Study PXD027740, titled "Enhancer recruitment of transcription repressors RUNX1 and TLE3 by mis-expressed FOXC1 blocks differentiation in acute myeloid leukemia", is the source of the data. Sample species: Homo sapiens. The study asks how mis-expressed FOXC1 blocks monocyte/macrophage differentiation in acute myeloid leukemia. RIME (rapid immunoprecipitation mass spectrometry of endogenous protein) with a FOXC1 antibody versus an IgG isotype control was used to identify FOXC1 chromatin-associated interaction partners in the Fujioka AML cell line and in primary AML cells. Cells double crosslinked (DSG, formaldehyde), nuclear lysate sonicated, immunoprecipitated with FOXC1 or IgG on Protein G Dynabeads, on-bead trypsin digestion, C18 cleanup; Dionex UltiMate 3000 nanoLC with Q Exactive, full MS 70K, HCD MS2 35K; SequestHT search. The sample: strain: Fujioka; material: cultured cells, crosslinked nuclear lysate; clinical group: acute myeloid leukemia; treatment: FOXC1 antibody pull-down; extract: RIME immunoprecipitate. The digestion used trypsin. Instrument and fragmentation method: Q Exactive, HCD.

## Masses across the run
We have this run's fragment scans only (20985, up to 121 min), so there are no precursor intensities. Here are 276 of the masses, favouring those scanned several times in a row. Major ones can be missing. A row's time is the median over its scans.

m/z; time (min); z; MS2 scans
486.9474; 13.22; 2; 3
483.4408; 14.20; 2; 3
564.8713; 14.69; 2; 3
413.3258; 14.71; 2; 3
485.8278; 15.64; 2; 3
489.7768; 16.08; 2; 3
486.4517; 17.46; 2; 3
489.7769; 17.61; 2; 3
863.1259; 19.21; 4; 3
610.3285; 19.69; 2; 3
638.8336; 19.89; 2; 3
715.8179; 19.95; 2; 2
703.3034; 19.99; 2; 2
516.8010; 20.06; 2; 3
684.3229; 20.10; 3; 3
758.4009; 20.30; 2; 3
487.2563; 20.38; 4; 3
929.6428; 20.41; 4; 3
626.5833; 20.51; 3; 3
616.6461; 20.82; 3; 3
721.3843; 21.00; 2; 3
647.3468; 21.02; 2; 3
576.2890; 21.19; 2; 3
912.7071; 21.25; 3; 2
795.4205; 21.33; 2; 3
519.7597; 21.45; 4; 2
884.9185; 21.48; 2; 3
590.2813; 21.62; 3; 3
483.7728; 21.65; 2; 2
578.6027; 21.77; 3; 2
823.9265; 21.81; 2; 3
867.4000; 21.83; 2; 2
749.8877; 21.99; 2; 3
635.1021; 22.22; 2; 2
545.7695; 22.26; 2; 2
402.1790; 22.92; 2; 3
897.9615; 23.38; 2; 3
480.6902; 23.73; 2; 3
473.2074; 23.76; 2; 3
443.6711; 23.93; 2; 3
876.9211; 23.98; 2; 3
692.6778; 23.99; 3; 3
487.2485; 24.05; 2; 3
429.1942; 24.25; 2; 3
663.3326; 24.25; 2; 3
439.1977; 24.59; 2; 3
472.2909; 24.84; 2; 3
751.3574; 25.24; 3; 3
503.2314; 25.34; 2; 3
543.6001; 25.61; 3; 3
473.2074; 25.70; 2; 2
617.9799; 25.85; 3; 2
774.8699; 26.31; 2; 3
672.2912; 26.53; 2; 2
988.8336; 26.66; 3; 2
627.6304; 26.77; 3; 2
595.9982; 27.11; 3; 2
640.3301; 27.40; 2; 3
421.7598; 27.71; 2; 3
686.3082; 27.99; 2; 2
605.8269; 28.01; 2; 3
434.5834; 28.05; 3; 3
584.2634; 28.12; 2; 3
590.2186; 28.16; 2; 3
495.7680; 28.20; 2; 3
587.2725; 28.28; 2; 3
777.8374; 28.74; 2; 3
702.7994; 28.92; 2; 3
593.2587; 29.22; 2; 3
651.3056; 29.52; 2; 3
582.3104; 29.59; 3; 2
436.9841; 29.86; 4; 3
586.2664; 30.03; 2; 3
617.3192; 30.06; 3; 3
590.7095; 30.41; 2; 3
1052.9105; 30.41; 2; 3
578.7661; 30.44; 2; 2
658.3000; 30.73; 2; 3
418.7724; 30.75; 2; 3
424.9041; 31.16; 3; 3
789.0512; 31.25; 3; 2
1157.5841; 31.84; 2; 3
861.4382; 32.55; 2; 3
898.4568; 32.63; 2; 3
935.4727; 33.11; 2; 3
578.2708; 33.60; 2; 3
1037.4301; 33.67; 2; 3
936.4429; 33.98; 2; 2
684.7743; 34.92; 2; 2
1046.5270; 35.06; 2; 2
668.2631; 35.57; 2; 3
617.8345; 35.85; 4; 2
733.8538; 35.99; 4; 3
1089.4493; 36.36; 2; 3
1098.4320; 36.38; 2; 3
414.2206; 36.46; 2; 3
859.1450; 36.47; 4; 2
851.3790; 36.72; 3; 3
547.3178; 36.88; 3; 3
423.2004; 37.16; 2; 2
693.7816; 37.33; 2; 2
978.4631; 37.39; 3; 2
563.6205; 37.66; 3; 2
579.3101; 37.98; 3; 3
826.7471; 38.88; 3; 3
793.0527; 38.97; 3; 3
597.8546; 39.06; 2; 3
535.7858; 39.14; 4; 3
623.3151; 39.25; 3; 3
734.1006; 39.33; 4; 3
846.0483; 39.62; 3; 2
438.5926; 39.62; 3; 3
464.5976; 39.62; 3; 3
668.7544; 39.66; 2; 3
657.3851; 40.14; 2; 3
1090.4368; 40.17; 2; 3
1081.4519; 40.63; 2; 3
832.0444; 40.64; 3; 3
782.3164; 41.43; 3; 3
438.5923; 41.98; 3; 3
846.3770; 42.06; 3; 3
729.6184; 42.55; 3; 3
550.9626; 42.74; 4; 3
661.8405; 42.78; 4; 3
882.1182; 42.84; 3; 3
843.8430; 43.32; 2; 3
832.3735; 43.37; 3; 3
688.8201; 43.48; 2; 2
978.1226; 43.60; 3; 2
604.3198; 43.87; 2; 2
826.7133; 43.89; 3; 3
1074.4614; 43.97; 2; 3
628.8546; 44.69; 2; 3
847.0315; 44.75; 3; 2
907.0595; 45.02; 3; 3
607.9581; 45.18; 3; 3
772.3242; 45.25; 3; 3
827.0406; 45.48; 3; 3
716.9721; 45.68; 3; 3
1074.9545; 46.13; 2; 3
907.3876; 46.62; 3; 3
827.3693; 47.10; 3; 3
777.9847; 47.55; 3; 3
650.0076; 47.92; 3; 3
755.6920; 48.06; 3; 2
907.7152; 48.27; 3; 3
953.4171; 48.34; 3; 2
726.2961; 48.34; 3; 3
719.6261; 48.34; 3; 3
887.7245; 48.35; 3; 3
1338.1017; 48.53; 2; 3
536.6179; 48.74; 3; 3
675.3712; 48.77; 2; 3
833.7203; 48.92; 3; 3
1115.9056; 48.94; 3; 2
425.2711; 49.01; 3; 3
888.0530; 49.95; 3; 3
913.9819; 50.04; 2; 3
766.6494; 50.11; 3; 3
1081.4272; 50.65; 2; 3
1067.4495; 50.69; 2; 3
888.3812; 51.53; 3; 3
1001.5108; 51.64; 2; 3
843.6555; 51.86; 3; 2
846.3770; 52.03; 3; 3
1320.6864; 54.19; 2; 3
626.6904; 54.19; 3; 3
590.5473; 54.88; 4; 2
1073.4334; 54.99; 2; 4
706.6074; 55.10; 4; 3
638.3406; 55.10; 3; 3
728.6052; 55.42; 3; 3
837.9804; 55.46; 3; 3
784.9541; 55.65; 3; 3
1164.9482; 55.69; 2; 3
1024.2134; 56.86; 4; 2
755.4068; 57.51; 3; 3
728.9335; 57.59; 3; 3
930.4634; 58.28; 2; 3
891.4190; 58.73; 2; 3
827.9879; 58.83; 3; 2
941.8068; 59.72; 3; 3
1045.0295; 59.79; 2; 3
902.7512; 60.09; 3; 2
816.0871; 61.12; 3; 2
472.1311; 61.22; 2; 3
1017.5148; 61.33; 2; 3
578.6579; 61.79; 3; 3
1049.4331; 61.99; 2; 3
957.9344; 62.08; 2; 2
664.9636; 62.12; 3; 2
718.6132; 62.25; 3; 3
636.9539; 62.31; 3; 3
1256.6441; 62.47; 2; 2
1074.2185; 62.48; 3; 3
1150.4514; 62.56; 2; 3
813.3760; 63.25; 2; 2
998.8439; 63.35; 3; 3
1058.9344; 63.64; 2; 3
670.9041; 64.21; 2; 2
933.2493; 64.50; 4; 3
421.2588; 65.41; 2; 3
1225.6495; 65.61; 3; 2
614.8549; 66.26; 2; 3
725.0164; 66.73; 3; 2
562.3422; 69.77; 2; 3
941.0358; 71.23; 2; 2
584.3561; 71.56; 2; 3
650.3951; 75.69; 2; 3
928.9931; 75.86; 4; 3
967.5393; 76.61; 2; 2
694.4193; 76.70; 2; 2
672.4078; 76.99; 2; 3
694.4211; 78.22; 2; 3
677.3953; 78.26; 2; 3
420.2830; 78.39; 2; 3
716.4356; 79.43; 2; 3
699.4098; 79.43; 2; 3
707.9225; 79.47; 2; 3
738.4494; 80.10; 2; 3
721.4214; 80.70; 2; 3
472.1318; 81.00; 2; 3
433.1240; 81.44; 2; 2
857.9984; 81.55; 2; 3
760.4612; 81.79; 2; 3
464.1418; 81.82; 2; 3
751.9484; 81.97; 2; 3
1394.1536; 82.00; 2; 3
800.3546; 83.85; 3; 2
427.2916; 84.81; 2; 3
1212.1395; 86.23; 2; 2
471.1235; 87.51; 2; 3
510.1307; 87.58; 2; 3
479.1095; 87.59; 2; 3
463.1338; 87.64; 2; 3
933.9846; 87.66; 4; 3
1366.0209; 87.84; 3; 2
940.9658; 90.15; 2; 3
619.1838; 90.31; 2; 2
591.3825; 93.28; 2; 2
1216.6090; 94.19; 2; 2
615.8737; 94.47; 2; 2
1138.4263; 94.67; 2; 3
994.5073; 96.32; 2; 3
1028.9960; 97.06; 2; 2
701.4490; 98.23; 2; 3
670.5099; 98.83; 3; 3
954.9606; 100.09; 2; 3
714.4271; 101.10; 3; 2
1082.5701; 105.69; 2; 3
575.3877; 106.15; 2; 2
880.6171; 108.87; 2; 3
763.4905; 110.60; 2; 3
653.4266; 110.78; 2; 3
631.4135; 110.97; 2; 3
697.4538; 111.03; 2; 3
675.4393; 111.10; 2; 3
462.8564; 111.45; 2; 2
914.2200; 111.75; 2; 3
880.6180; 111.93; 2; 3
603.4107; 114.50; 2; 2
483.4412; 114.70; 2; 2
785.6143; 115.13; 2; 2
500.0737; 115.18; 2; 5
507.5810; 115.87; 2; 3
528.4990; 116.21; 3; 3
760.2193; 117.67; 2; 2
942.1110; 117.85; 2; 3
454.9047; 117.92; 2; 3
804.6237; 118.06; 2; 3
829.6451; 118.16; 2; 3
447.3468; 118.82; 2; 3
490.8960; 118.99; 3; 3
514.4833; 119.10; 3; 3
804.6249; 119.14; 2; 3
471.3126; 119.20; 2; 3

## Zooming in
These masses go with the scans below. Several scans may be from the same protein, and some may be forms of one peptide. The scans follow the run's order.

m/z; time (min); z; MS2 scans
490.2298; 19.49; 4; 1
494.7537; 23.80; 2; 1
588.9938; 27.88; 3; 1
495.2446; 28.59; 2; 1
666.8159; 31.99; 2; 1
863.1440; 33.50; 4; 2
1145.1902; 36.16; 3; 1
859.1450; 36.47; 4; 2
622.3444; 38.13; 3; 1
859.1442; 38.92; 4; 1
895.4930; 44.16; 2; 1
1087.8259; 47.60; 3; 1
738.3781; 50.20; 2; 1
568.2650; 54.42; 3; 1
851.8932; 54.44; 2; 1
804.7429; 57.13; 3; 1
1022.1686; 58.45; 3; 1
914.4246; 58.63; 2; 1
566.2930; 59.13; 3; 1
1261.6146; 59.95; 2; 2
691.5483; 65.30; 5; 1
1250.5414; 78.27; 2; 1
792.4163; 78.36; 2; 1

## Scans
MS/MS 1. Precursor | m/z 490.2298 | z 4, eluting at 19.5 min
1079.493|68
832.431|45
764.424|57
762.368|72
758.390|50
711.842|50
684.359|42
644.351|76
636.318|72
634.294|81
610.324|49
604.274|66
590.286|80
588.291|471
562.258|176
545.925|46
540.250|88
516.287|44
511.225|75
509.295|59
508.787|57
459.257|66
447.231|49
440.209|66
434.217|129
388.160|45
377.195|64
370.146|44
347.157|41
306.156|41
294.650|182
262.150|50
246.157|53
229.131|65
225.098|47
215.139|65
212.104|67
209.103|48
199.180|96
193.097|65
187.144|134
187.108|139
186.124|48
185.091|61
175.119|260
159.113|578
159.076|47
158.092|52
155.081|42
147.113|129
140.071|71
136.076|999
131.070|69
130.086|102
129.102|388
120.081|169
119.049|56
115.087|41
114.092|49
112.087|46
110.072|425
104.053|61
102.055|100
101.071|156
Candidate: SVYSHPAHAEQYPGGMAR
Reliability: confident
Source protein: Forkhead box protein C1 (FOXC1, Q12948)
Ions assigned: 136.08 is Imm-Y | 159.11 is a2 | 588.29 is y6 | 110.07 is Imm-H | 175.12 is y1 | 294.65 is y6++ | 101.07 is Imm-Q | 187.11 is b2 | 434.22 is y4 | 102.06 is Imm-E | 540.25 is b10++ | 634.29 is int(PAHAEQ) | 1079.49 is b10 | 212.10 is int(PGG) | 440.21 is b8++ | 604.27 is b11++ | 229.13 is y2-NH3 | 377.20 is y3 | 104.05 is Imm-M | 246.16 is y2 | 158.09 is y1-NH3 | 209.10 is y4-NH3++ | 225.10 is int(SH) | 112.09 is Imm-R-NH3 | 388.16 is int(YSH) | 155.08 is int(PG) | 306.16 is int(HPA)

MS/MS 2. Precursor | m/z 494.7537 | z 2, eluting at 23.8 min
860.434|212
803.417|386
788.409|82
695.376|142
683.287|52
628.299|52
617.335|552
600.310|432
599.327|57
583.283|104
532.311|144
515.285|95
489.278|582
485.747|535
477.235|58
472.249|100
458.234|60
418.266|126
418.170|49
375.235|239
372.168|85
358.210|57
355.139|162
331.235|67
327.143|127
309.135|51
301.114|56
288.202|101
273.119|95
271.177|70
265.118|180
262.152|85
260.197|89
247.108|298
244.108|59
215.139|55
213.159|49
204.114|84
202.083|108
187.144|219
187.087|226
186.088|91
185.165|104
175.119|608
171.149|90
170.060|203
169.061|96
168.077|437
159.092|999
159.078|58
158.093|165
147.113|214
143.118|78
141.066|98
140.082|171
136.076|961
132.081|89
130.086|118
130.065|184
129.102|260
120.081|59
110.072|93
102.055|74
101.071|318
Candidate: QGWQNSIR
Reliability: confident
Source protein: Forkhead box protein C1 (FOXC1, Q12948) (or a close relative)
Ions assigned: 159.09 is Imm-W | 175.12 is y1 | 489.28 is y4 | 617.34 is y5 | 485.75 is precursor-H2O++ | 168.08 is b2-H2O | 600.31 is y5-NH3 | 803.42 is y6 | 101.07 is a1 | 375.24 is y3 | 860.43 is y7 | 158.09 is a2 | 355.14 is b3-NH3 | 202.08 is int(NS) | 288.20 is y2 | 472.25 is y4-NH3 | 169.06 is b2-NH3 | 186.09 is b2 | 372.17 is b3 | 271.18 is y2-NH3 | 244.11 is int(GW) | 358.21 is y3-NH3 | 599.33 is y5-H2O | 683.29 is b6-H2O

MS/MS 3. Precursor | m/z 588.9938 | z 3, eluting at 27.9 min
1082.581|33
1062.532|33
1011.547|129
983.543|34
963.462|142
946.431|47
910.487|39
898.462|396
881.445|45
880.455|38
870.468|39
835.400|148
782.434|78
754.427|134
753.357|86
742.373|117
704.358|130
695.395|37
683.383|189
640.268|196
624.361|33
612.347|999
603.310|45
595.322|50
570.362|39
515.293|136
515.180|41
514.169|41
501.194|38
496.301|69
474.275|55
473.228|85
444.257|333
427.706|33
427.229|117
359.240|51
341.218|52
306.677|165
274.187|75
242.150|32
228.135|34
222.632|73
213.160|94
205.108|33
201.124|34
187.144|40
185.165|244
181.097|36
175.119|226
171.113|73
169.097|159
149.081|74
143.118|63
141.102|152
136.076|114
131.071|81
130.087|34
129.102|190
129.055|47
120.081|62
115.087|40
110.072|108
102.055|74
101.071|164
Candidate: KINQEEVGLAAPAPTAR
Reliability: confident
Source protein: Myeloid cell nuclear differentiation antigen (MNDA, P41218)
Ions assigned: 612.35 is y6 | 898.46 is b8 | 444.26 is y4 | 175.12 is y1 | 683.38 is y7 | 306.68 is y6++ | 101.07 is Imm-Q | 169.10 is int(AP) | 141.10 is int(AP-CO) | 515.29 is y5 | 754.43 is y8 | 1011.55 is b9 | 427.23 is y4-NH3 | 742.37 is b6 | 102.06 is Imm-E | 171.11 is int(GL) | 222.63 is y4++ | 143.12 is int(GL-CO) | 341.22 is int(VGLA) | 595.32 is b5-H2O | 881.45 is b8-NH3 | 870.47 is a8 | 501.19 is int(NQEE) | 880.46 is b8-H2O | 228.14 is int(IN) | 1082.58 is b10 | 242.15 is int(GLA)

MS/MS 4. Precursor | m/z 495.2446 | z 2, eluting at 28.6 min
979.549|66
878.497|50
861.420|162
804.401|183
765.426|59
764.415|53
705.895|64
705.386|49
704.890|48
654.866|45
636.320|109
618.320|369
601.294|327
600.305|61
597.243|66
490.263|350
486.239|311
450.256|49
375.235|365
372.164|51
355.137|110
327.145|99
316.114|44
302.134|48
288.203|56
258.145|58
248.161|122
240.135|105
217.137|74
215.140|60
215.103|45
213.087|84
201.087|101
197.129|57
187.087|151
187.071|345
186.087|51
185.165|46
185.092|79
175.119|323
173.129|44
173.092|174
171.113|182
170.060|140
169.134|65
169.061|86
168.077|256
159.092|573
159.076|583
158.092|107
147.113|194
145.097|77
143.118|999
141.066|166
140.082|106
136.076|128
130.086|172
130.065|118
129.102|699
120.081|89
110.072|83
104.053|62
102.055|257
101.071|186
Against scan 2, the neutral mass is about 0.98 Da heavier. Recurring here: that scan's b2, b3, y1, y2 and y3. Shifted by that mass: that scan's y4 to 490.26, y5 to 618.32, y6 to 804.40, y7 to 861.42.
Candidate: QGWQN[+0.9840]SIR
Reliability: confident
Source protein: Forkhead box protein C1 (FOXC1, Q12948) (or a close relative)
Ions assigned: 159.09 is Imm-W | 618.32 is y5 | 375.24 is y3 | 490.26 is y4 | 601.29 is y5-NH3 | 175.12 is y1 | 486.24 is precursor-H2O++ | 168.08 is b2-H2O | 101.07 is a1 | 804.40 is y6 | 861.42 is y7 | 355.14 is b3-NH3 | 158.09 is a2 | 169.06 is b2-NH3 | 597.24 is b5-H2O | 600.31 is y5-H2O | 288.20 is y2 | 372.16 is b3 | 186.09 is b2

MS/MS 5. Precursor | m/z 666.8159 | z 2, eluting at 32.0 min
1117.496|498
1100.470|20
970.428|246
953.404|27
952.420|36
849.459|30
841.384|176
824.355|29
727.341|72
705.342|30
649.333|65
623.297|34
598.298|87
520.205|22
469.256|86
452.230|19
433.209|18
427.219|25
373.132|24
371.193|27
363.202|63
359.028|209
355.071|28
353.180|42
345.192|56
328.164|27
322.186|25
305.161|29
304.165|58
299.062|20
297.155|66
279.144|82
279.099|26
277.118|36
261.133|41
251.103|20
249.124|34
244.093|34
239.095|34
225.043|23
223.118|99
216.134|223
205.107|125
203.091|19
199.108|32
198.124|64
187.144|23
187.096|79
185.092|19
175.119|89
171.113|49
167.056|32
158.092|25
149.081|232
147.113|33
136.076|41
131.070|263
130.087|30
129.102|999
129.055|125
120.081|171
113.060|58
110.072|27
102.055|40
Candidate: SKFENEEFFR
Reliability: confident
Source protein: Core-binding factor subunit beta (CBFB, Q13951)
Ions assigned: 1117.50 is y8 | 970.43 is y7 | 216.13 is b2 | 841.38 is y6 | 120.08 is Imm-F | 175.12 is y1 | 598.30 is y4 | 469.26 is y3 | 727.34 is y5 | 198.12 is b2-H2O | 363.20 is b3 | 345.19 is b3-H2O | 102.06 is Imm-E | 952.42 is y7-H2O | 623.30 is y9++ | 199.11 is b2-NH3 | 305.16 is y2-NH3 | 824.36 is y6-NH3 | 953.40 is y7-NH3 | 322.19 is y2 | 158.09 is y1-NH3 | 520.21 is int(FENE) | 1100.47 is y8-NH3 | 452.23 is y3-NH3

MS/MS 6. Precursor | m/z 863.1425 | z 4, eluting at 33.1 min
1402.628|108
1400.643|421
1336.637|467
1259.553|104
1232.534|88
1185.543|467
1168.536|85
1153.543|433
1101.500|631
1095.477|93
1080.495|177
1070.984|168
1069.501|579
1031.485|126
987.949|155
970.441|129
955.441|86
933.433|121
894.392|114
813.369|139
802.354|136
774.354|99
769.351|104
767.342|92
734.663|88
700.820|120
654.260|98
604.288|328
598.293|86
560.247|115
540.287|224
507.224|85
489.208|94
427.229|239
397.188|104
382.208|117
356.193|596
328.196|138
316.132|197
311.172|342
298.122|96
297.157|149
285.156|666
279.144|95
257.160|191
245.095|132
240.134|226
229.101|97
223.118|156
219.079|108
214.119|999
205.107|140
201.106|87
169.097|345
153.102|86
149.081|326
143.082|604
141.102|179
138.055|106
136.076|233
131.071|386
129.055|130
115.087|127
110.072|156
Candidate: AAAAAAGGGYTAM[+15.9949]PAPMSVYSHPAHAEQYPGGM[+15.9949]AR
Reliability: confident
Source protein: Forkhead box protein C1 (FOXC1, Q12948)
Ions assigned: 214.12 is b3 | 285.16 is b4 | 1101.50 is y20++ | 143.08 is b2 | 356.19 is b5 | 1069.50 is y20-CH4SO++ | 1336.64 is y13-CH4SO | 1185.54 is y22++ | 1153.54 is y22-CH4SO++ | 1400.64 is y13 | 169.10 is int(PA) | 604.29 is y6 | 427.23 is b6 | 136.08 is Imm-Y | 540.29 is y6-CH4SO | 316.13 is int(AM[+15.9949]P) | 257.16 is a4 | 141.10 is int(PA-CO) | 1080.50 is b13 | 110.07 is Imm-H | 328.20 is a5 | 245.10 is int(M[+15.9949]P) | 970.44 is y27+++ | 115.09 is a2 | 1031.49 is y10-CH4SO | 933.43 is b12 | 700.82 is y13++ | 894.39 is y16++ | 219.08 is int(AM[+15.9949]) | 769.35 is y14++ | 397.19 is int(PAPM) | 229.10 is int(PM) | 1095.48 is y10 | 767.34 is y7 | 734.66 is y20+++ | 1232.53 is y11 | 201.11 is int(PM-CO) | 598.29 is b9

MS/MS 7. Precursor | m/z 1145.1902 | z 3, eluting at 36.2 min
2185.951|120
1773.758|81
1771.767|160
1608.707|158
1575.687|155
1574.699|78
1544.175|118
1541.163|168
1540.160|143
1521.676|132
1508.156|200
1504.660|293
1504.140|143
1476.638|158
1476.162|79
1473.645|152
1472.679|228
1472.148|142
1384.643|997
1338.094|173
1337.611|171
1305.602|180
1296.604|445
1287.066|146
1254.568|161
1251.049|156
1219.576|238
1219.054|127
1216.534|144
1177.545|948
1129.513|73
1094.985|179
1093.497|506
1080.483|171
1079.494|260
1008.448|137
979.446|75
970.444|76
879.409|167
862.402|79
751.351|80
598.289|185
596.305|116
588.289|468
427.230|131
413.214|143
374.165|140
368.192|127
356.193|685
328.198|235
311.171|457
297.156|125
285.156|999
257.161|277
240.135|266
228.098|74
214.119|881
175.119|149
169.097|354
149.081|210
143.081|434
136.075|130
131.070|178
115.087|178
Relative to scan 6, the neutral mass is about 15.99 Da lighter. Shared peaks include scan 6's b2, b3, b4, b5, b6, b9 and b13. Shifted by that mass: scan 6's y6 to 588.29, y7 to 751.35, y10 to 1079.49, y11 to 1216.53, y13 to 1384.64.
Candidate: AAAAAAGGGYTAM[+15.9949]PAPMSVYSHPAHAEQYPGGMAR
Reliability: confident
Source protein: Forkhead box protein C1 (FOXC1, Q12948)
Ions assigned: 285.16 is b4 | 1384.64 is y13 | 1177.55 is b14 | 214.12 is b3 | 356.19 is b5 | 1093.50 is y20++ | 588.29 is y6 | 143.08 is b2 | 169.10 is int(PA) | 1504.66 is y14-NH3 | 257.16 is a4 | 1079.49 is y10 | 328.20 is a5 | 598.29 is b9 | 115.09 is a2 | 1080.48 is b13 | 879.41 is y8 | 1771.77 is y16 | 1608.71 is y15 | 1476.64 is b17 | 1251.05 is y23++ | 175.12 is y1 | 1216.53 is y11 | 1504.14 is y29++ | 1472.15 is b30++ | 1008.45 is y9 | 1521.68 is y14 | 427.23 is b6 | 136.08 is Imm-Y | 1219.05 is y23-CH4SO++ | 2185.95 is y20 | 751.35 is y7 | 862.40 is b11 | 970.44 is y18-H2O++ | 979.45 is y18++

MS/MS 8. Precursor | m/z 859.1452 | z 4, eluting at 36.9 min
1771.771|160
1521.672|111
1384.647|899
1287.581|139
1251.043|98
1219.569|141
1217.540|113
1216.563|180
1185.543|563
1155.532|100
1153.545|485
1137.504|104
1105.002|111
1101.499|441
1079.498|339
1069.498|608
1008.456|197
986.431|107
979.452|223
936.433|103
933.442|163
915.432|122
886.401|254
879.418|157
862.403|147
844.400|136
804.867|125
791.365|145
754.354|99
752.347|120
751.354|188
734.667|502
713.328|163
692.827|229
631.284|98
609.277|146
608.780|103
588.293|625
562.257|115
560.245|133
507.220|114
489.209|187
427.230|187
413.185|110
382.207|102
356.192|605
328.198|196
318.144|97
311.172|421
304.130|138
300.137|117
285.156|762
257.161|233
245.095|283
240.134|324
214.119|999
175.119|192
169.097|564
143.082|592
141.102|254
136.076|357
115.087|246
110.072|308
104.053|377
The same neutral mass as scan 7, in a different charge state. A modification may sit on another residue here, which would move the fragments between the two sites. Recurring here: scan 7's y1, y6, y7, y8, y9, y10, y13 and y18++.
Candidate: AAAAAAGGGYTAMPAPM[+15.9949]SVYSHPAHAEQYPGGMAR
Reliability: confident
Source protein: Forkhead box protein C1 (FOXC1, Q12948)
Ions assigned: 214.12 is b3 | 1384.65 is y13 | 285.16 is b4 | 588.29 is y6 | 1069.50 is y20-CH4SO++ | 356.19 is b5 | 143.08 is b2 | 169.10 is int(PA) | 1185.54 is y22++ | 734.67 is y20+++ | 1153.55 is y22-CH4SO++ | 1101.50 is y20++ | 104.05 is Imm-M | 136.08 is Imm-Y | 1079.50 is y10 | 110.07 is Imm-H | 245.10 is int(PM[+15.9949]) | 141.10 is int(PA-CO) | 886.40 is y16++ | 115.09 is a2 | 257.16 is a4 | 692.83 is y13++ | 979.45 is y18++ | 1008.46 is y9 | 328.20 is a5 | 175.12 is y1 | 751.35 is y7 | 427.23 is b6 | 1216.56 is y11 | 933.44 is b12 | 879.42 is y8 | 862.40 is b11 | 609.28 is y11++ isotope | 1287.58 is y12 | 304.13 is int(TAM) | 844.40 is b11-H2O | 804.87 is y15++ | 915.43 is b12-H2O | 752.35 is y14-H2O++ | 300.14 is int(AMP) | 413.19 is int(PAPM[+15.9949]) | 608.78 is y11++ | 318.14 is int(YPG)

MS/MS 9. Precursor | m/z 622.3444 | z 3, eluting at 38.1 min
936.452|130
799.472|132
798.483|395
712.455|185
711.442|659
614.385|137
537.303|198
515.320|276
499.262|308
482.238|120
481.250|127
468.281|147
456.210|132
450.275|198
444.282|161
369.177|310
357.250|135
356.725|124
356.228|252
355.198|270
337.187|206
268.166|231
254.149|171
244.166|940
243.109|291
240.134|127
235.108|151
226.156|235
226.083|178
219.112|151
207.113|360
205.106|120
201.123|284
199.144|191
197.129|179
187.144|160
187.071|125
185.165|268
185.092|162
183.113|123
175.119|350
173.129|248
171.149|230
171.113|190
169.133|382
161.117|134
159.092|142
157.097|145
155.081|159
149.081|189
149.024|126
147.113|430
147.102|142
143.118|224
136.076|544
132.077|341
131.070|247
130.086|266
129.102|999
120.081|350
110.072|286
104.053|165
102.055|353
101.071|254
Candidate: NQKQPGVDSLSPVASLPK
Reliability: confident
Source protein: Zinc finger MYM-type protein 2 (ZMYM2, Q9UBW7)
Ions assigned: 129.10 is y1-H2O | 244.17 is y2 | 711.44 is y7 | 147.11 is y1 | 369.18 is int(PGVD) | 499.26 is b4 | 243.11 is b2 | 515.32 is y5 | 355.20 is int(SPVA) | 130.09 is y1-NH3 | 101.07 is Imm-Q | 356.23 is y7++ | 226.16 is y2-H2O | 268.17 is int(PVA) | 226.08 is b2-NH3 | 254.15 is int(PGV) | 444.28 is y4 | 468.28 is int(PVASL) | 614.39 is y6 | 357.25 is y3 | 456.21 is int(PGVDS) | 936.45 is b9-H2O | 481.25 is b4-H2O | 482.24 is b4-NH3

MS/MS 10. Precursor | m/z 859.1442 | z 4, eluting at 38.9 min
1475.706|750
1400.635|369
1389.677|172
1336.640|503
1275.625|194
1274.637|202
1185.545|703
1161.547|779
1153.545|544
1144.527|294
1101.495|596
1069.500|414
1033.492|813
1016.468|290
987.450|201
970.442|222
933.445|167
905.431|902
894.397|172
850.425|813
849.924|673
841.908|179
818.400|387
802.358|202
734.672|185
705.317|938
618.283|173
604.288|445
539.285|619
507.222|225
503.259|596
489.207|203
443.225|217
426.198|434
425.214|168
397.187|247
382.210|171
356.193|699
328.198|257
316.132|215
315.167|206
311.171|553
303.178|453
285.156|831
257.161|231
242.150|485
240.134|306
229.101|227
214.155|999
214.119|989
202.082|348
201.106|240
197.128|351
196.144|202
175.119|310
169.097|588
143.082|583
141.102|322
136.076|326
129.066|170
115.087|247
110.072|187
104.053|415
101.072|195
The same neutral mass as scan 7, at another charge, but 3 min later. A modification may sit on another residue here, which would move the fragments between the two sites. Recurring here: scan 7's b2, b3, b4, b5 and y1.
Candidate: AAAAAAGGGYTAMPAPMSVYSHPAHAEQYPGGM[+15.9949]AR
Reliability: probable
Source protein: Forkhead box protein C1 (FOXC1, Q12948)
Ions assigned: 214.12 is b3 | 285.16 is b4 | 1161.55 is b14 | 1185.55 is y22++ | 356.19 is b5 | 143.08 is b2 | 1153.55 is y22-CH4SO++ | 1336.64 is y13-CH4SO | 604.29 is y6 | 104.05 is Imm-M | 1400.64 is y13 | 136.08 is Imm-Y | 175.12 is y1 | 328.20 is a5 | 115.09 is a2 | 397.19 is int(MPAP) | 257.16 is a4 | 316.13 is int(PMS) | 987.45 is y18++ | 101.07 is Imm-Q | 110.07 is Imm-H | 734.67 is y20+++ | 894.40 is y16++ | 933.45 is b12

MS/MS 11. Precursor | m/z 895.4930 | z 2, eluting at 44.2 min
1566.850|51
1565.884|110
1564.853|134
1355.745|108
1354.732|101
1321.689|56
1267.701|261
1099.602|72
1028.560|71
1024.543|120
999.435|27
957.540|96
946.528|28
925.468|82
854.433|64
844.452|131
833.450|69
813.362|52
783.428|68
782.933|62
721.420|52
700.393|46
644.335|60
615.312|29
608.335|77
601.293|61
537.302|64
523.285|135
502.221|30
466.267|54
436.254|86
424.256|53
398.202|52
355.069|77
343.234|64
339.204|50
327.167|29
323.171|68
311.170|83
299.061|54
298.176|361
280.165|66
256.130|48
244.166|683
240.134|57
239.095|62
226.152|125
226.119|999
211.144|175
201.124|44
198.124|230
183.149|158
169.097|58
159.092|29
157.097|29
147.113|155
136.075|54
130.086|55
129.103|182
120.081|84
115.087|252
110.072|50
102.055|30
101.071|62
Candidate: PQPLSPAAALGSGSAAAVPK
Reliability: confident
Source protein: Forkhead box protein C1 (FOXC1, Q12948)
Ions assigned: 226.12 is b2 | 244.17 is y2 | 298.18 is int(PLS) | 1267.70 is y15 | 198.12 is a2 | 129.10 is y1-H2O | 211.14 is int(PL) | 183.15 is int(PL-CO) | 147.11 is y1 | 523.29 is b5 | 1564.85 is y18 | 844.45 is y10 | 1355.75 is y16 isotope | 1354.73 is y16 | 957.54 is y11 | 436.25 is b4 | 311.17 is int(PAAA) | 1099.60 is y13 | 1028.56 is y12 | 833.45 is b9 | 783.43 is y18++ isotope | 323.17 is b3 | 280.17 is int(PLS-H2O) | 343.23 is y3 | 537.30 is int(PLSPAA) | 782.93 is y18++ | 101.07 is Imm-Q | 169.10 is int(PA) | 240.13 is int(PAA) | 130.09 is y1-NH3 | 466.27 is int(PLSPA) | 424.26 is int(PAAAL) | 339.20 is int(QPL) | 256.13 is int(SPA) | 700.39 is y8 | 201.12 is int(LS) | 327.17 is int(SPAA) | 946.53 is b10

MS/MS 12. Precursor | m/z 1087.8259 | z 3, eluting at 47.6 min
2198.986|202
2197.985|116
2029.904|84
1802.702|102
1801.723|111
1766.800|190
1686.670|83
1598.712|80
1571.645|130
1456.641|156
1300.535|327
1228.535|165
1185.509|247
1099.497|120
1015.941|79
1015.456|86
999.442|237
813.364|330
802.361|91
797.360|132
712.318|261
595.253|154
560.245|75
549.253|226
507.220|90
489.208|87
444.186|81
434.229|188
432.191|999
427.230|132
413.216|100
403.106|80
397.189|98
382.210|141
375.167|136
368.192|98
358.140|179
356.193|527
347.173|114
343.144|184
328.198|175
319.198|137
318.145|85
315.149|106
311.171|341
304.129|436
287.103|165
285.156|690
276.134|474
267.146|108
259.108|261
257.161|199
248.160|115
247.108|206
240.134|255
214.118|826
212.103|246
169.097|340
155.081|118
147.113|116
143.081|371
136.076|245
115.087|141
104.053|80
Relative to scan 10, the neutral mass is about 172.09 Da lighter. The peaks in common include scan 10's b2, b3, b4 and b5. Shifted by that mass, divided by the ion's charge: scan 10's y6 to 432.19 (y5 here), y13 to 1228.54 (y12 here), y22++ to 1099.50 (y21++ here).
Candidate: AAAAAAGGGYTAMPAPMSVYSHPAHAEQYPGGMA
Reliability: probable
Source protein: Forkhead box protein C1 (FOXC1, Q12948)
Ions assigned: 432.19 is y5 | 214.12 is b3 | 285.16 is b4 | 356.19 is b5 | 143.08 is b2 | 212.10 is int(PGG) | 136.08 is Imm-Y | 2198.99 is y21 isotope | 257.16 is a4 | 343.14 is int(PGGM) | 328.20 is a5 | 1228.54 is y12 | 595.25 is y6 | 115.09 is a2 | 375.17 is int(YPGG) | 427.23 is b6 | 1099.50 is y21++ | 2197.99 is y21 | 267.15 is b4-H2O | 397.19 is int(MPAP) | 1015.46 is y19++ | 318.15 is int(YPG) | 2029.90 is y19 | 104.05 is Imm-M

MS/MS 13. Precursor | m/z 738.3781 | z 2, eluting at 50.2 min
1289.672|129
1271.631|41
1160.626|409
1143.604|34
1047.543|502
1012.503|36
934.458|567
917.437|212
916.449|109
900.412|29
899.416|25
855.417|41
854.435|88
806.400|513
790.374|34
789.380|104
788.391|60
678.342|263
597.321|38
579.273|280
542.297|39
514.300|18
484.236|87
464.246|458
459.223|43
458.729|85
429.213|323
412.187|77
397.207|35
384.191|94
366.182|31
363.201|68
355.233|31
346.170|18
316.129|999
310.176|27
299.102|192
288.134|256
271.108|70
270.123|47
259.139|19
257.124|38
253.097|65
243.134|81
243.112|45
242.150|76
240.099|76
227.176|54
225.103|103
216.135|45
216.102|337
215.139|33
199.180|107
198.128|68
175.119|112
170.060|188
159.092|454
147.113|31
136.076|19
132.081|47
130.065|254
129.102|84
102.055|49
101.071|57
Candidate: WELLQQVDTSTR
Reliability: confident
Source protein: Keratin, type II cytoskeletal 1 (KRT1, P04264) (or a close relative), a common contaminant
Ions assigned: 316.13 is b2 | 934.46 is y8 | 806.40 is y7 | 1047.54 is y9 | 464.25 is y4 | 159.09 is Imm-W | 1160.63 is y10 | 429.21 is b3 | 579.27 is y5 | 678.34 is y6 | 288.13 is a2 | 917.44 is y8-NH3 | 1289.67 is y11 | 175.12 is y1 | 916.45 is y8-H2O | 199.18 is int(LL-CO) | 789.38 is y7-NH3 | 458.73 is y8-H2O++ | 243.13 is int(EL) | 242.15 is int(LQ) | 363.20 is y3 | 788.39 is y7-H2O | 101.07 is Imm-Q | 227.18 is int(LL) | 102.06 is Imm-E | 459.22 is y8-NH3++ | 542.30 is b4 | 257.12 is int(QQ) | 1012.50 is b8 | 1143.60 is y10-NH3 | 215.14 is int(EL-CO) | 355.23 is int(LLQ) | 259.14 is y2-NH3 | 514.30 is a4 | 346.17 is y3-NH3

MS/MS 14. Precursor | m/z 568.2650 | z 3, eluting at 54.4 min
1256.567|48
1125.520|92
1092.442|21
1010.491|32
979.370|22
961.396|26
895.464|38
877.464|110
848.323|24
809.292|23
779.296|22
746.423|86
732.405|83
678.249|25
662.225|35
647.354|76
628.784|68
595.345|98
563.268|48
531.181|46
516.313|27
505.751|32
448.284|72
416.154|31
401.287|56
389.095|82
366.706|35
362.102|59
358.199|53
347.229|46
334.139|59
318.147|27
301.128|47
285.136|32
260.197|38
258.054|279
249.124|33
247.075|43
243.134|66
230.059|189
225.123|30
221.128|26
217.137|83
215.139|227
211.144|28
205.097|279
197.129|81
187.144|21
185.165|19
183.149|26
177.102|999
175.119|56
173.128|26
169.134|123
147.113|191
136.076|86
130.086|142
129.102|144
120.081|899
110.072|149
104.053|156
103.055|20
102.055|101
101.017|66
Candidate: GFELMDDYHFTSIK
Reliability: confident
Source protein: Myeloid cell nuclear differentiation antigen (MNDA, P41218)
Ions assigned: 177.10 is a2 | 120.08 is Imm-F | 205.10 is b2 | 215.14 is int(EL-CO) | 147.11 is y1 | 104.05 is Imm-M | 110.07 is Imm-H | 129.10 is y1-H2O | 130.09 is y1-NH3 | 877.46 is y7-H2O | 102.06 is Imm-E | 595.35 is y5 | 1125.52 is y9 | 136.08 is Imm-Y | 732.41 is y6 | 628.78 is y10++ | 243.13 is int(EL) | 334.14 is b3 | 362.10 is int(MDD) | 1256.57 is y10 | 563.27 is y9++ | 301.13 is int(YH) | 531.18 is int(DDYH) | 347.23 is y3 | 247.08 is int(MD) | 895.46 is y7 | 260.20 is y2 | 366.71 is y6++ | 249.12 is int(FT) | 1010.49 is y8 | 285.14 is int(HF) | 505.75 is y8++ | 416.15 is int(DYH) | 225.12 is int(EL-H2O) | 221.13 is int(FT-CO)

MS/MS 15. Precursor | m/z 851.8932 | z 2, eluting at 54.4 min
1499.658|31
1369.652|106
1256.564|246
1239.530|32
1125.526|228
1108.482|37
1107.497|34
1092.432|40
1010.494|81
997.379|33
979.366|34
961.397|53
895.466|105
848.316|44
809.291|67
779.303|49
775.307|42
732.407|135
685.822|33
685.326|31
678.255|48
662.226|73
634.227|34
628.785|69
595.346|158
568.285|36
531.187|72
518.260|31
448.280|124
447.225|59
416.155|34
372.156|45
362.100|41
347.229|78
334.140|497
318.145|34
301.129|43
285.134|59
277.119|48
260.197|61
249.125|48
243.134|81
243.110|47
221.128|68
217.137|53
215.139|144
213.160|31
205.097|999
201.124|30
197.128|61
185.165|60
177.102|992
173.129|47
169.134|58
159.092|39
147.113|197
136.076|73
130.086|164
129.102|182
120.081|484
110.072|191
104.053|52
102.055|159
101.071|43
The same neutral mass as scan 14, at another charge and at about the same time. The peaks in common include scan 14's y3, y5, y6, y7, y8, y9, y10 and y10++.
Candidate: GFELMDDYHFTSIK
Reliability: confident
Source protein: Myeloid cell nuclear differentiation antigen (MNDA, P41218)
Ions assigned: 205.10 is b2 | 177.10 is a2 | 334.14 is b3 | 120.08 is Imm-F | 1256.56 is y10 | 1125.53 is y9 | 147.11 is y1 | 110.07 is Imm-H | 129.10 is y1-H2O | 130.09 is y1-NH3 | 102.06 is Imm-E | 595.35 is y5 | 215.14 is int(EL-CO) | 732.41 is y6 | 448.28 is y4 | 1369.65 is y11 | 895.47 is y7 | 243.13 is int(EL) | 1010.49 is y8 | 347.23 is y3 | 136.08 is Imm-Y | 531.19 is int(DDYH) | 628.79 is y10++ | 221.13 is int(FT-CO) | 260.20 is y2 | 285.13 is int(HF) | 447.23 is b4 | 104.05 is Imm-M | 249.13 is int(FT) | 277.12 is int(FE) | 173.13 is int(SI-CO) | 301.13 is int(YH) | 362.10 is int(MDD) | 416.16 is int(DYH) | 685.82 is y11++ isotope | 1239.53 is y10-NH3 | 685.33 is y11++ | 201.12 is int(SI)

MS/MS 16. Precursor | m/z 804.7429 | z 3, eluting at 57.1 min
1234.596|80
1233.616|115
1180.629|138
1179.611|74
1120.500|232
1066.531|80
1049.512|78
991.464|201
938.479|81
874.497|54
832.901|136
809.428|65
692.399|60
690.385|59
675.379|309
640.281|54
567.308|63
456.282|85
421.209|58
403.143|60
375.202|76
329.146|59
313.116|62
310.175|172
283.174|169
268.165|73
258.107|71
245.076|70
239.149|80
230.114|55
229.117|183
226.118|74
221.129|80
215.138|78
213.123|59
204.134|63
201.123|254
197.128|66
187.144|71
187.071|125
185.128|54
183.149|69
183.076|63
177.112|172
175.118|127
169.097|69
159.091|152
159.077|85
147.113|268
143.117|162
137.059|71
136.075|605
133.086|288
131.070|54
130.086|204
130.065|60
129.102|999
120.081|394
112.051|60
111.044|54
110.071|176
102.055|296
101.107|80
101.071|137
Candidate: KVEVYADADEILQEEIKEYK
Reliability: confident
Source protein: E3 ubiquitin-protein ligase BRE1B (RNF40, O75150)
Ions assigned: 129.10 is y1-H2O | 136.08 is Imm-Y | 102.06 is Imm-E | 147.11 is y1 | 1120.50 is b10 | 130.09 is y1-NH3 | 991.46 is b9 | 310.18 is y2 | 101.07 is Imm-Q | 1233.62 is b11 | 456.28 is b4 | 938.48 is y7 | 101.11 is a1 | 1066.53 is y8 | 1049.51 is y8-NH3 | 1179.61 is y9 | 258.11 is int(ADA) | 809.43 is y6 | 567.31 is y4 | 690.39 is b6 | 421.21 is y3-H2O

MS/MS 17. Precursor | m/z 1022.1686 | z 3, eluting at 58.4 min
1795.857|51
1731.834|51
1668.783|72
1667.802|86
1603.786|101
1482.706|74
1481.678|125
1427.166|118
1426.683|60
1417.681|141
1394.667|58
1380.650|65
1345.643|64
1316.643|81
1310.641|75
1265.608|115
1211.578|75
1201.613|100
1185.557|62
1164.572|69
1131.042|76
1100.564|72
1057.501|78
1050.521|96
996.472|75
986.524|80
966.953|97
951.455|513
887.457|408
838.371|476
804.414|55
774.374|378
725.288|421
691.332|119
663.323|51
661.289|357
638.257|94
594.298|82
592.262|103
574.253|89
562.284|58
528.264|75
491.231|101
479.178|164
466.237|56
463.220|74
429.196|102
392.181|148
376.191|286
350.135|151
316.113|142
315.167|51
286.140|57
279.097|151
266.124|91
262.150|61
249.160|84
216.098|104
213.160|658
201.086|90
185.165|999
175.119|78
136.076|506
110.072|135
Candidate: VLYDAEISQIHQSVTDTNVILSM[+15.9949]DNSR
Reliability: confident
Source protein: Keratin, type II cytoskeletal 2 epidermal (KRT2, P35908) (or a close relative), a common contaminant
Ions assigned: 185.17 is a2 | 213.16 is b2 | 951.46 is y8 | 136.08 is Imm-Y | 838.37 is y7 | 725.29 is y6 | 887.46 is y8-CH4SO | 774.37 is y7-CH4SO | 661.29 is y6-CH4SO | 376.19 is y3 | 479.18 is int(YDAE) | 350.14 is int(YDA) | 279.10 is int(YD) | 392.18 is int(LYD) | 316.11 is int(DAE) | 1417.68 is y25-H2O++ | 110.07 is Imm-H | 1481.68 is y13 | 691.33 is b6 | 1265.61 is y11 | 216.10 is int(SQ) | 429.20 is int(DAEI) | 1603.79 is y15-CH4SO | 1201.61 is y11-CH4SO | 966.95 is y17++ | 1050.52 is y9 | 638.26 is y5 | 266.12 is int(HQ) | 201.09 is int(AE) | 1667.80 is y15 | 1316.64 is y12-CH4SO | 986.52 is y9-CH4SO | 175.12 is y1 | 1131.04 is y20++ | 463.22 is int(LYDA) | 1100.56 is y10-CH4SO | 1164.57 is y10 | 1380.65 is y12 | 262.15 is y2 | 1426.68 is y25++ | 562.28 is b5 | 1394.67 is y25-CH4SO++ | 466.24 is int(SQIH) | 804.41 is b7 | 315.17 is int(QSV) | 1795.86 is y16

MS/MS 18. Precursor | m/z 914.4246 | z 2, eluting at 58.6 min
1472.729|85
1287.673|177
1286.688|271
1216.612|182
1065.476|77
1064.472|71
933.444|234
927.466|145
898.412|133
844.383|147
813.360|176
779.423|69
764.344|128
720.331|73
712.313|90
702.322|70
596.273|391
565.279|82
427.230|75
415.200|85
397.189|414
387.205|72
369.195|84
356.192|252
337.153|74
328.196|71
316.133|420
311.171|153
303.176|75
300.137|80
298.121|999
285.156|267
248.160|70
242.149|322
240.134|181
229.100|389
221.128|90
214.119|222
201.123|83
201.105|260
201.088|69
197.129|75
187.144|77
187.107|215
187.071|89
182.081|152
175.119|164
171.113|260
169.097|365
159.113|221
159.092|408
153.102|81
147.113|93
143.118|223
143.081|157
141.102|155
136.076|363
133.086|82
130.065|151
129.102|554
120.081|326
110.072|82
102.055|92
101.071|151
Relative to scan 12, this peptide measures about 1433.62 Da lighter. The peaks in common include scan 12's b2, b3, b4, b5 and b6. Moved by the same mass: scan 12's y19 to 596.27 (y5 here).
Candidate: AAAAAAGGGYTAMPAPMSVY
Reliability: probable
Source protein: Forkhead box protein C1 (FOXC1, Q12948)
Ions assigned: 596.27 is y5 | 136.08 is Imm-Y | 285.16 is b4 | 356.19 is b5 | 933.44 is b12 | 214.12 is b3 | 143.08 is b2 | 182.08 is y1 | 427.23 is b6 | 328.20 is a5

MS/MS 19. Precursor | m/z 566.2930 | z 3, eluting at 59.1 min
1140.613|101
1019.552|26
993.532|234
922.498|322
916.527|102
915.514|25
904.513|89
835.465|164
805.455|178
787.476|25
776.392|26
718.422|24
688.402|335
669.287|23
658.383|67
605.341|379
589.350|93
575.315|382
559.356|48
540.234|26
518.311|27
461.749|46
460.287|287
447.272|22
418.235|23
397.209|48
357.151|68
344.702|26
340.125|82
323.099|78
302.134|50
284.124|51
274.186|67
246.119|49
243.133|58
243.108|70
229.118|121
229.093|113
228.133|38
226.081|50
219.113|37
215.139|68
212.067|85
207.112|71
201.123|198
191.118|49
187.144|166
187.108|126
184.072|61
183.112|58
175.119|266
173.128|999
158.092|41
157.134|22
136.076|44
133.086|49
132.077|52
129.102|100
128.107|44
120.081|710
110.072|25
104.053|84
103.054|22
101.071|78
Candidate: SLNNQFASFIDK[+58.0055]VR
Reliability: likely
Source protein: Keratin, type II cytoskeletal 1 (KRT1, P04264) (or a close relative), a common contaminant, if the peptide is right
Ions assigned: 173.13 is a2 | 120.08 is Imm-F | 575.32 is y4 | 688.40 is y5 | 922.50 is y7 | 460.29 is y3 | 175.12 is y1 | 993.53 is y8 | 201.12 is b2 | 835.47 is y6 | 229.12 is int(ID) | 229.09 is int(NN) | 1140.61 is y9 | 101.07 is Imm-Q | 243.11 is int(NQ) | 357.15 is int(NNQ) | 274.19 is y2 | 183.11 is b2-H2O | 302.13 is int(DK[+58.0055]) | 191.12 is int(FA-CO) | 461.75 is y7++ | 158.09 is y1-NH3 | 228.13 is int(LN) | 219.11 is int(FA) | 540.23 is b5-NH3 | 344.70 is y5++ | 418.24 is y6++

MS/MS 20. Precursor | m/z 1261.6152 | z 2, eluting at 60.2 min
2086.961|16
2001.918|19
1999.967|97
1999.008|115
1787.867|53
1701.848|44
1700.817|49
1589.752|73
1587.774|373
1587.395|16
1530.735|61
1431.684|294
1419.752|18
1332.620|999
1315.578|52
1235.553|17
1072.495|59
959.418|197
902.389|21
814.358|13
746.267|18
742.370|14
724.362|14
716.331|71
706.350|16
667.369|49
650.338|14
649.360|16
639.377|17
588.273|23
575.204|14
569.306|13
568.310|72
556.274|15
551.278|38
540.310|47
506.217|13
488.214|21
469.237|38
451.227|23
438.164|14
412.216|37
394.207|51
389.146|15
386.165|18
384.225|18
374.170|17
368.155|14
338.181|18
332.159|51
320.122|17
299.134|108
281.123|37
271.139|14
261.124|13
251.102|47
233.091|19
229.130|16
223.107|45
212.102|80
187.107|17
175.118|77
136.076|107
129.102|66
Candidate: YSVSSPNSLGVVPYLGGEQSYYR
Reliability: confident
Source protein: Forkhead box protein C1 (FOXC1, Q12948)
Ions assigned: 1332.62 is y11 | 1587.77 is y14 | 1431.68 is y12 | 959.42 is y8 | 1999.01 is y18 | 299.13 is int(SPN) | 136.08 is Imm-Y | 212.10 is int(PN) | 175.12 is y1 | 568.31 is int(PNSLGV) | 716.33 is y5 | 1530.74 is y13 | 1072.50 is y9 | 1787.87 is y16 | 1315.58 is y11-NH3 | 332.16 is b3-H2O | 251.10 is b2 | 223.11 is a2 | 469.24 is int(PNSLG) | 412.22 is int(PNSL) | 281.12 is int(SPN-H2O) | 588.27 is y4 | 902.39 is y7 | 233.09 is b2-H2O | 386.17 is int(SSPN) | 338.18 is y2 | 187.11 is int(SV) | 1235.55 is y10 | 506.22 is b5-H2O | 261.12 is int(PY)

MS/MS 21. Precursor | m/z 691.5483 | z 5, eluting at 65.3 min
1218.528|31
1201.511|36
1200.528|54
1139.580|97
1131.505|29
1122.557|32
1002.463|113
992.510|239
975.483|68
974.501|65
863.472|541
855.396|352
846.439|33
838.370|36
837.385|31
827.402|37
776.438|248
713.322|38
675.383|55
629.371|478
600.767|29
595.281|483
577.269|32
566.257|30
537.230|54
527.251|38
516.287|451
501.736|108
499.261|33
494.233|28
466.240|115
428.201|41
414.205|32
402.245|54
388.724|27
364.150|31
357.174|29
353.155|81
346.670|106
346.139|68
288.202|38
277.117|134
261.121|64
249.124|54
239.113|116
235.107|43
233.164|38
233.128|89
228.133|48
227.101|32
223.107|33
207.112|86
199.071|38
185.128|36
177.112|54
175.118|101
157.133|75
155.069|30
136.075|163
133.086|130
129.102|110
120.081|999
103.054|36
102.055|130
Candidate: WELLQQVDTSTRTHNLEPYFESFINNLR via the M+3 peak
Reliability: possible
Also possible: WELLQQVDTSTRTHN[+0.9840]LEPYFESFINNLR via the M+2 peak [unlikely]; WELLQ[+0.9840]QVDTSTRTHNLEPYFESFINNLR via the M+2 peak [unlikely]
Source protein: Keratin, type II cytoskeletal 1 (KRT1, P04264) (or a close relative), a common contaminant
Ions assigned (best match): 120.08 is Imm-F | 863.47 is y7 | 629.37 is y5 | 516.29 is y4 | 776.44 is y6 | 992.51 is y8 | 136.08 is Imm-Y | 277.12 is int(FE) | 102.06 is Imm-E | 239.11 is int(TH) | 466.24 is int(THNL) | 175.12 is y1 | 1139.58 is y9 | 233.13 is int(PY-CO) | 207.11 is int(SF-CO) | 353.16 is int(THN) | 346.14 is int(FES-H2O) | 975.48 is y8-NH3 | 974.50 is y8-H2O | 261.12 is int(PY) | 537.23 is int(EPYF) | 402.25 is y3 | 249.12 is int(FE-CO) | 228.13 is int(QV) | 235.11 is int(SF) | 288.20 is y2 | 499.26 is y4-NH3 | 846.44 is y7-NH3 | 227.10 is int(EP) | 1122.56 is y9-NH3 | 364.15 is int(FES) | 357.17 is int(NLE) | 494.23 is int(HNLE) | 388.72 is y6++

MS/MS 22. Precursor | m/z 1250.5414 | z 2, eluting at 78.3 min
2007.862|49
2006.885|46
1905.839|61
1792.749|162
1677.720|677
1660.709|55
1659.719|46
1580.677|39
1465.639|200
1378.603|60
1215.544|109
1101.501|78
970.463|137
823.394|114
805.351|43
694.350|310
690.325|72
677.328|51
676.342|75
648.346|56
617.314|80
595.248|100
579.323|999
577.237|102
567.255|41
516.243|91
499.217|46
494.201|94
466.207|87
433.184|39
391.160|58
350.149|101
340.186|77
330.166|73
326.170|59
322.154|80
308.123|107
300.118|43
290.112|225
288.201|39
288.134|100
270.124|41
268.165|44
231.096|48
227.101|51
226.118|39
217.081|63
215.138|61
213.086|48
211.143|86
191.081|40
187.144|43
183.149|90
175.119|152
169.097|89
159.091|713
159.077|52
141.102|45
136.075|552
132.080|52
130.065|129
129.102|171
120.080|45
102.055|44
Candidate: GSYWTLDPDSYNMFEN[+0.9840]GSFLR
Reliability: confident
Source protein: Forkhead box protein C1 (FOXC1, Q12948) (or a close relative)
Ions assigned: 579.32 is y5 | 159.09 is Imm-W | 136.08 is Imm-Y | 694.35 is y6 | 290.11 is b3-H2O | 1465.64 is y12 | 1792.75 is y15 | 175.12 is y1 | 970.46 is y8 | 823.39 is y7 | 1215.54 is y10 | 308.12 is b3 | 577.24 is b5-H2O | 350.15 is int(YW) | 288.13 is int(WT) | 595.25 is b5 | 494.20 is b4 | 516.24 is int(WTLD) | 466.21 is a4 | 322.15 is int(YW-CO) | 1101.50 is y9 | 676.34 is y6-H2O | 330.17 is int(TLD) | 690.33 is b6-H2O | 215.14 is int(TL) | 1905.84 is y16 | 1378.60 is y11 | 326.17 is int(LDP) | 1660.71 is y14-NH3 | 677.33 is y6-NH3 | 213.09 is int(DP) | 1659.72 is y14-H2O | 2006.89 is y17 | 120.08 is Imm-F | 102.06 is Imm-E | 805.35 is b7-H2O | 300.12 is int(PDS) | 187.14 is int(TL-CO) | 567.26 is a5 | 270.12 is int(WT-H2O) | 1580.68 is y13 | 288.20 is y2

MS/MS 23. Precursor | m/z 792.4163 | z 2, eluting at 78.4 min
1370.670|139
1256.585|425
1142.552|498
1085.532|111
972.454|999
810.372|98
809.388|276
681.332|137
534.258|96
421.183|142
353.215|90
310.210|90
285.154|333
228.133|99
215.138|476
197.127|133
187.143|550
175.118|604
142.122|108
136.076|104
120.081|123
Candidate: ITLNGIYQFIMDR
Reliability: confident
Source protein: Forkhead box protein C1 (FOXC1, Q12948) (or a close relative)
Ions assigned: 972.45 is y7 | 175.12 is y1 | 187.14 is a2 | 1142.55 is y9 | 215.14 is b2 | 1256.59 is y10 | 285.15 is int(LNG) | 809.39 is y6 | 421.18 is y3 | 681.33 is y5 | 197.13 is b2-H2O | 120.08 is Imm-F | 1085.53 is y8 | 136.08 is Imm-Y | 228.13 is int(LN) | 534.26 is y4 | 310.21 is b3-H2O

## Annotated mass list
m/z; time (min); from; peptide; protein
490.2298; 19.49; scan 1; SVYSHPAHAEQYPGGMAR; FOXC1
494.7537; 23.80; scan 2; QGWQNSIR; FOXC1 (or a close relative)
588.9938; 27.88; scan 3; KINQEEVGLAAPAPTAR; MNDA
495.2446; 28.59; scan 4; QGWQN[+0.9840]SIR; FOXC1 (or a close relative)
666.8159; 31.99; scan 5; SKFENEEFFR; CBFB
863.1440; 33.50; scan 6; AAAAAAGGGYTAM[+15.9949]PAPMSVYSHPAHAEQYPGGM[+15.9949]AR; FOXC1
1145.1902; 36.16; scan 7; AAAAAAGGGYTAM[+15.9949]PAPMSVYSHPAHAEQYPGGMAR; FOXC1
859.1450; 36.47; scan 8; AAAAAAGGGYTAMPAPM[+15.9949]SVYSHPAHAEQYPGGMAR; FOXC1
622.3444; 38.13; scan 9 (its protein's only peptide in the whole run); NQKQPGVDSLSPVASLPK; ZMYM2 (rests on one peptide)
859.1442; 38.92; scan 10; AAAAAAGGGYTAMPAPMSVYSHPAHAEQYPGGM[+15.9949]AR; FOXC1
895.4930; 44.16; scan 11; PQPLSPAAALGSGSAAAVPK; FOXC1
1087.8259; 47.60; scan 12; AAAAAAGGGYTAMPAPMSVYSHPAHAEQYPGGMA; FOXC1
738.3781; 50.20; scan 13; WELLQQVDTSTR; KRT1 (or a close relative), a contaminant
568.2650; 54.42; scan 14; GFELMDDYHFTSIK; MNDA
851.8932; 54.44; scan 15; GFELMDDYHFTSIK; MNDA
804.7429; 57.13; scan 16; KVEVYADADEILQEEIKEYK; RNF40
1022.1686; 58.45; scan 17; VLYDAEISQIHQSVTDTNVILSM[+15.9949]DNSR; KRT2 (or a close relative), a contaminant
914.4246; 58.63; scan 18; AAAAAAGGGYTAMPAPMSVY; FOXC1
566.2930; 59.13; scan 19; SLNNQFASFIDK[+58.0055]VR (uncertain); KRT1 (or a close relative), a contaminant, if the peptide is right
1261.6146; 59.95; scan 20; YSVSSPNSLGVVPYLGGEQSYYR; FOXC1
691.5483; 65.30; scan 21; WELLQQVDTSTRTHNLEPYFESFINNLR via the M+3 peak (uncertain); KRT1 (or a close relative), a contaminant
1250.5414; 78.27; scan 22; GSYWTLDPDSYNMFEN[+0.9840]GSFLR; FOXC1 (or a close relative)
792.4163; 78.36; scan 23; ITLNGIYQFIMDR; FOXC1 (or a close relative)

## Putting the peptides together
- Scans 1, 2, 4, 6, 7, 8, 10, 11, 12, 18, 20, 22 and 23: 9 peptides of Forkhead box protein C1 (FOXC1, Q12948). These scans cover residues 5-62, 99-111, 120-127, 149-169 and 237-256 of its 553 residues. 3 of the peptides could also come from a close relative.
- Scans 3, 14 and 15: 2 peptides of Myeloid cell nuclear differentiation antigen (MNDA, P41218). These scans cover residues 13-26 and 103-119 of its 407 residues.
- Scans 13 and 21: 2 peptides of Keratin, type II cytoskeletal 1 (KRT1, P04264), a common contaminant. These scans cover residues 212-239 of its 644 residues. Scan 19 may belong here too.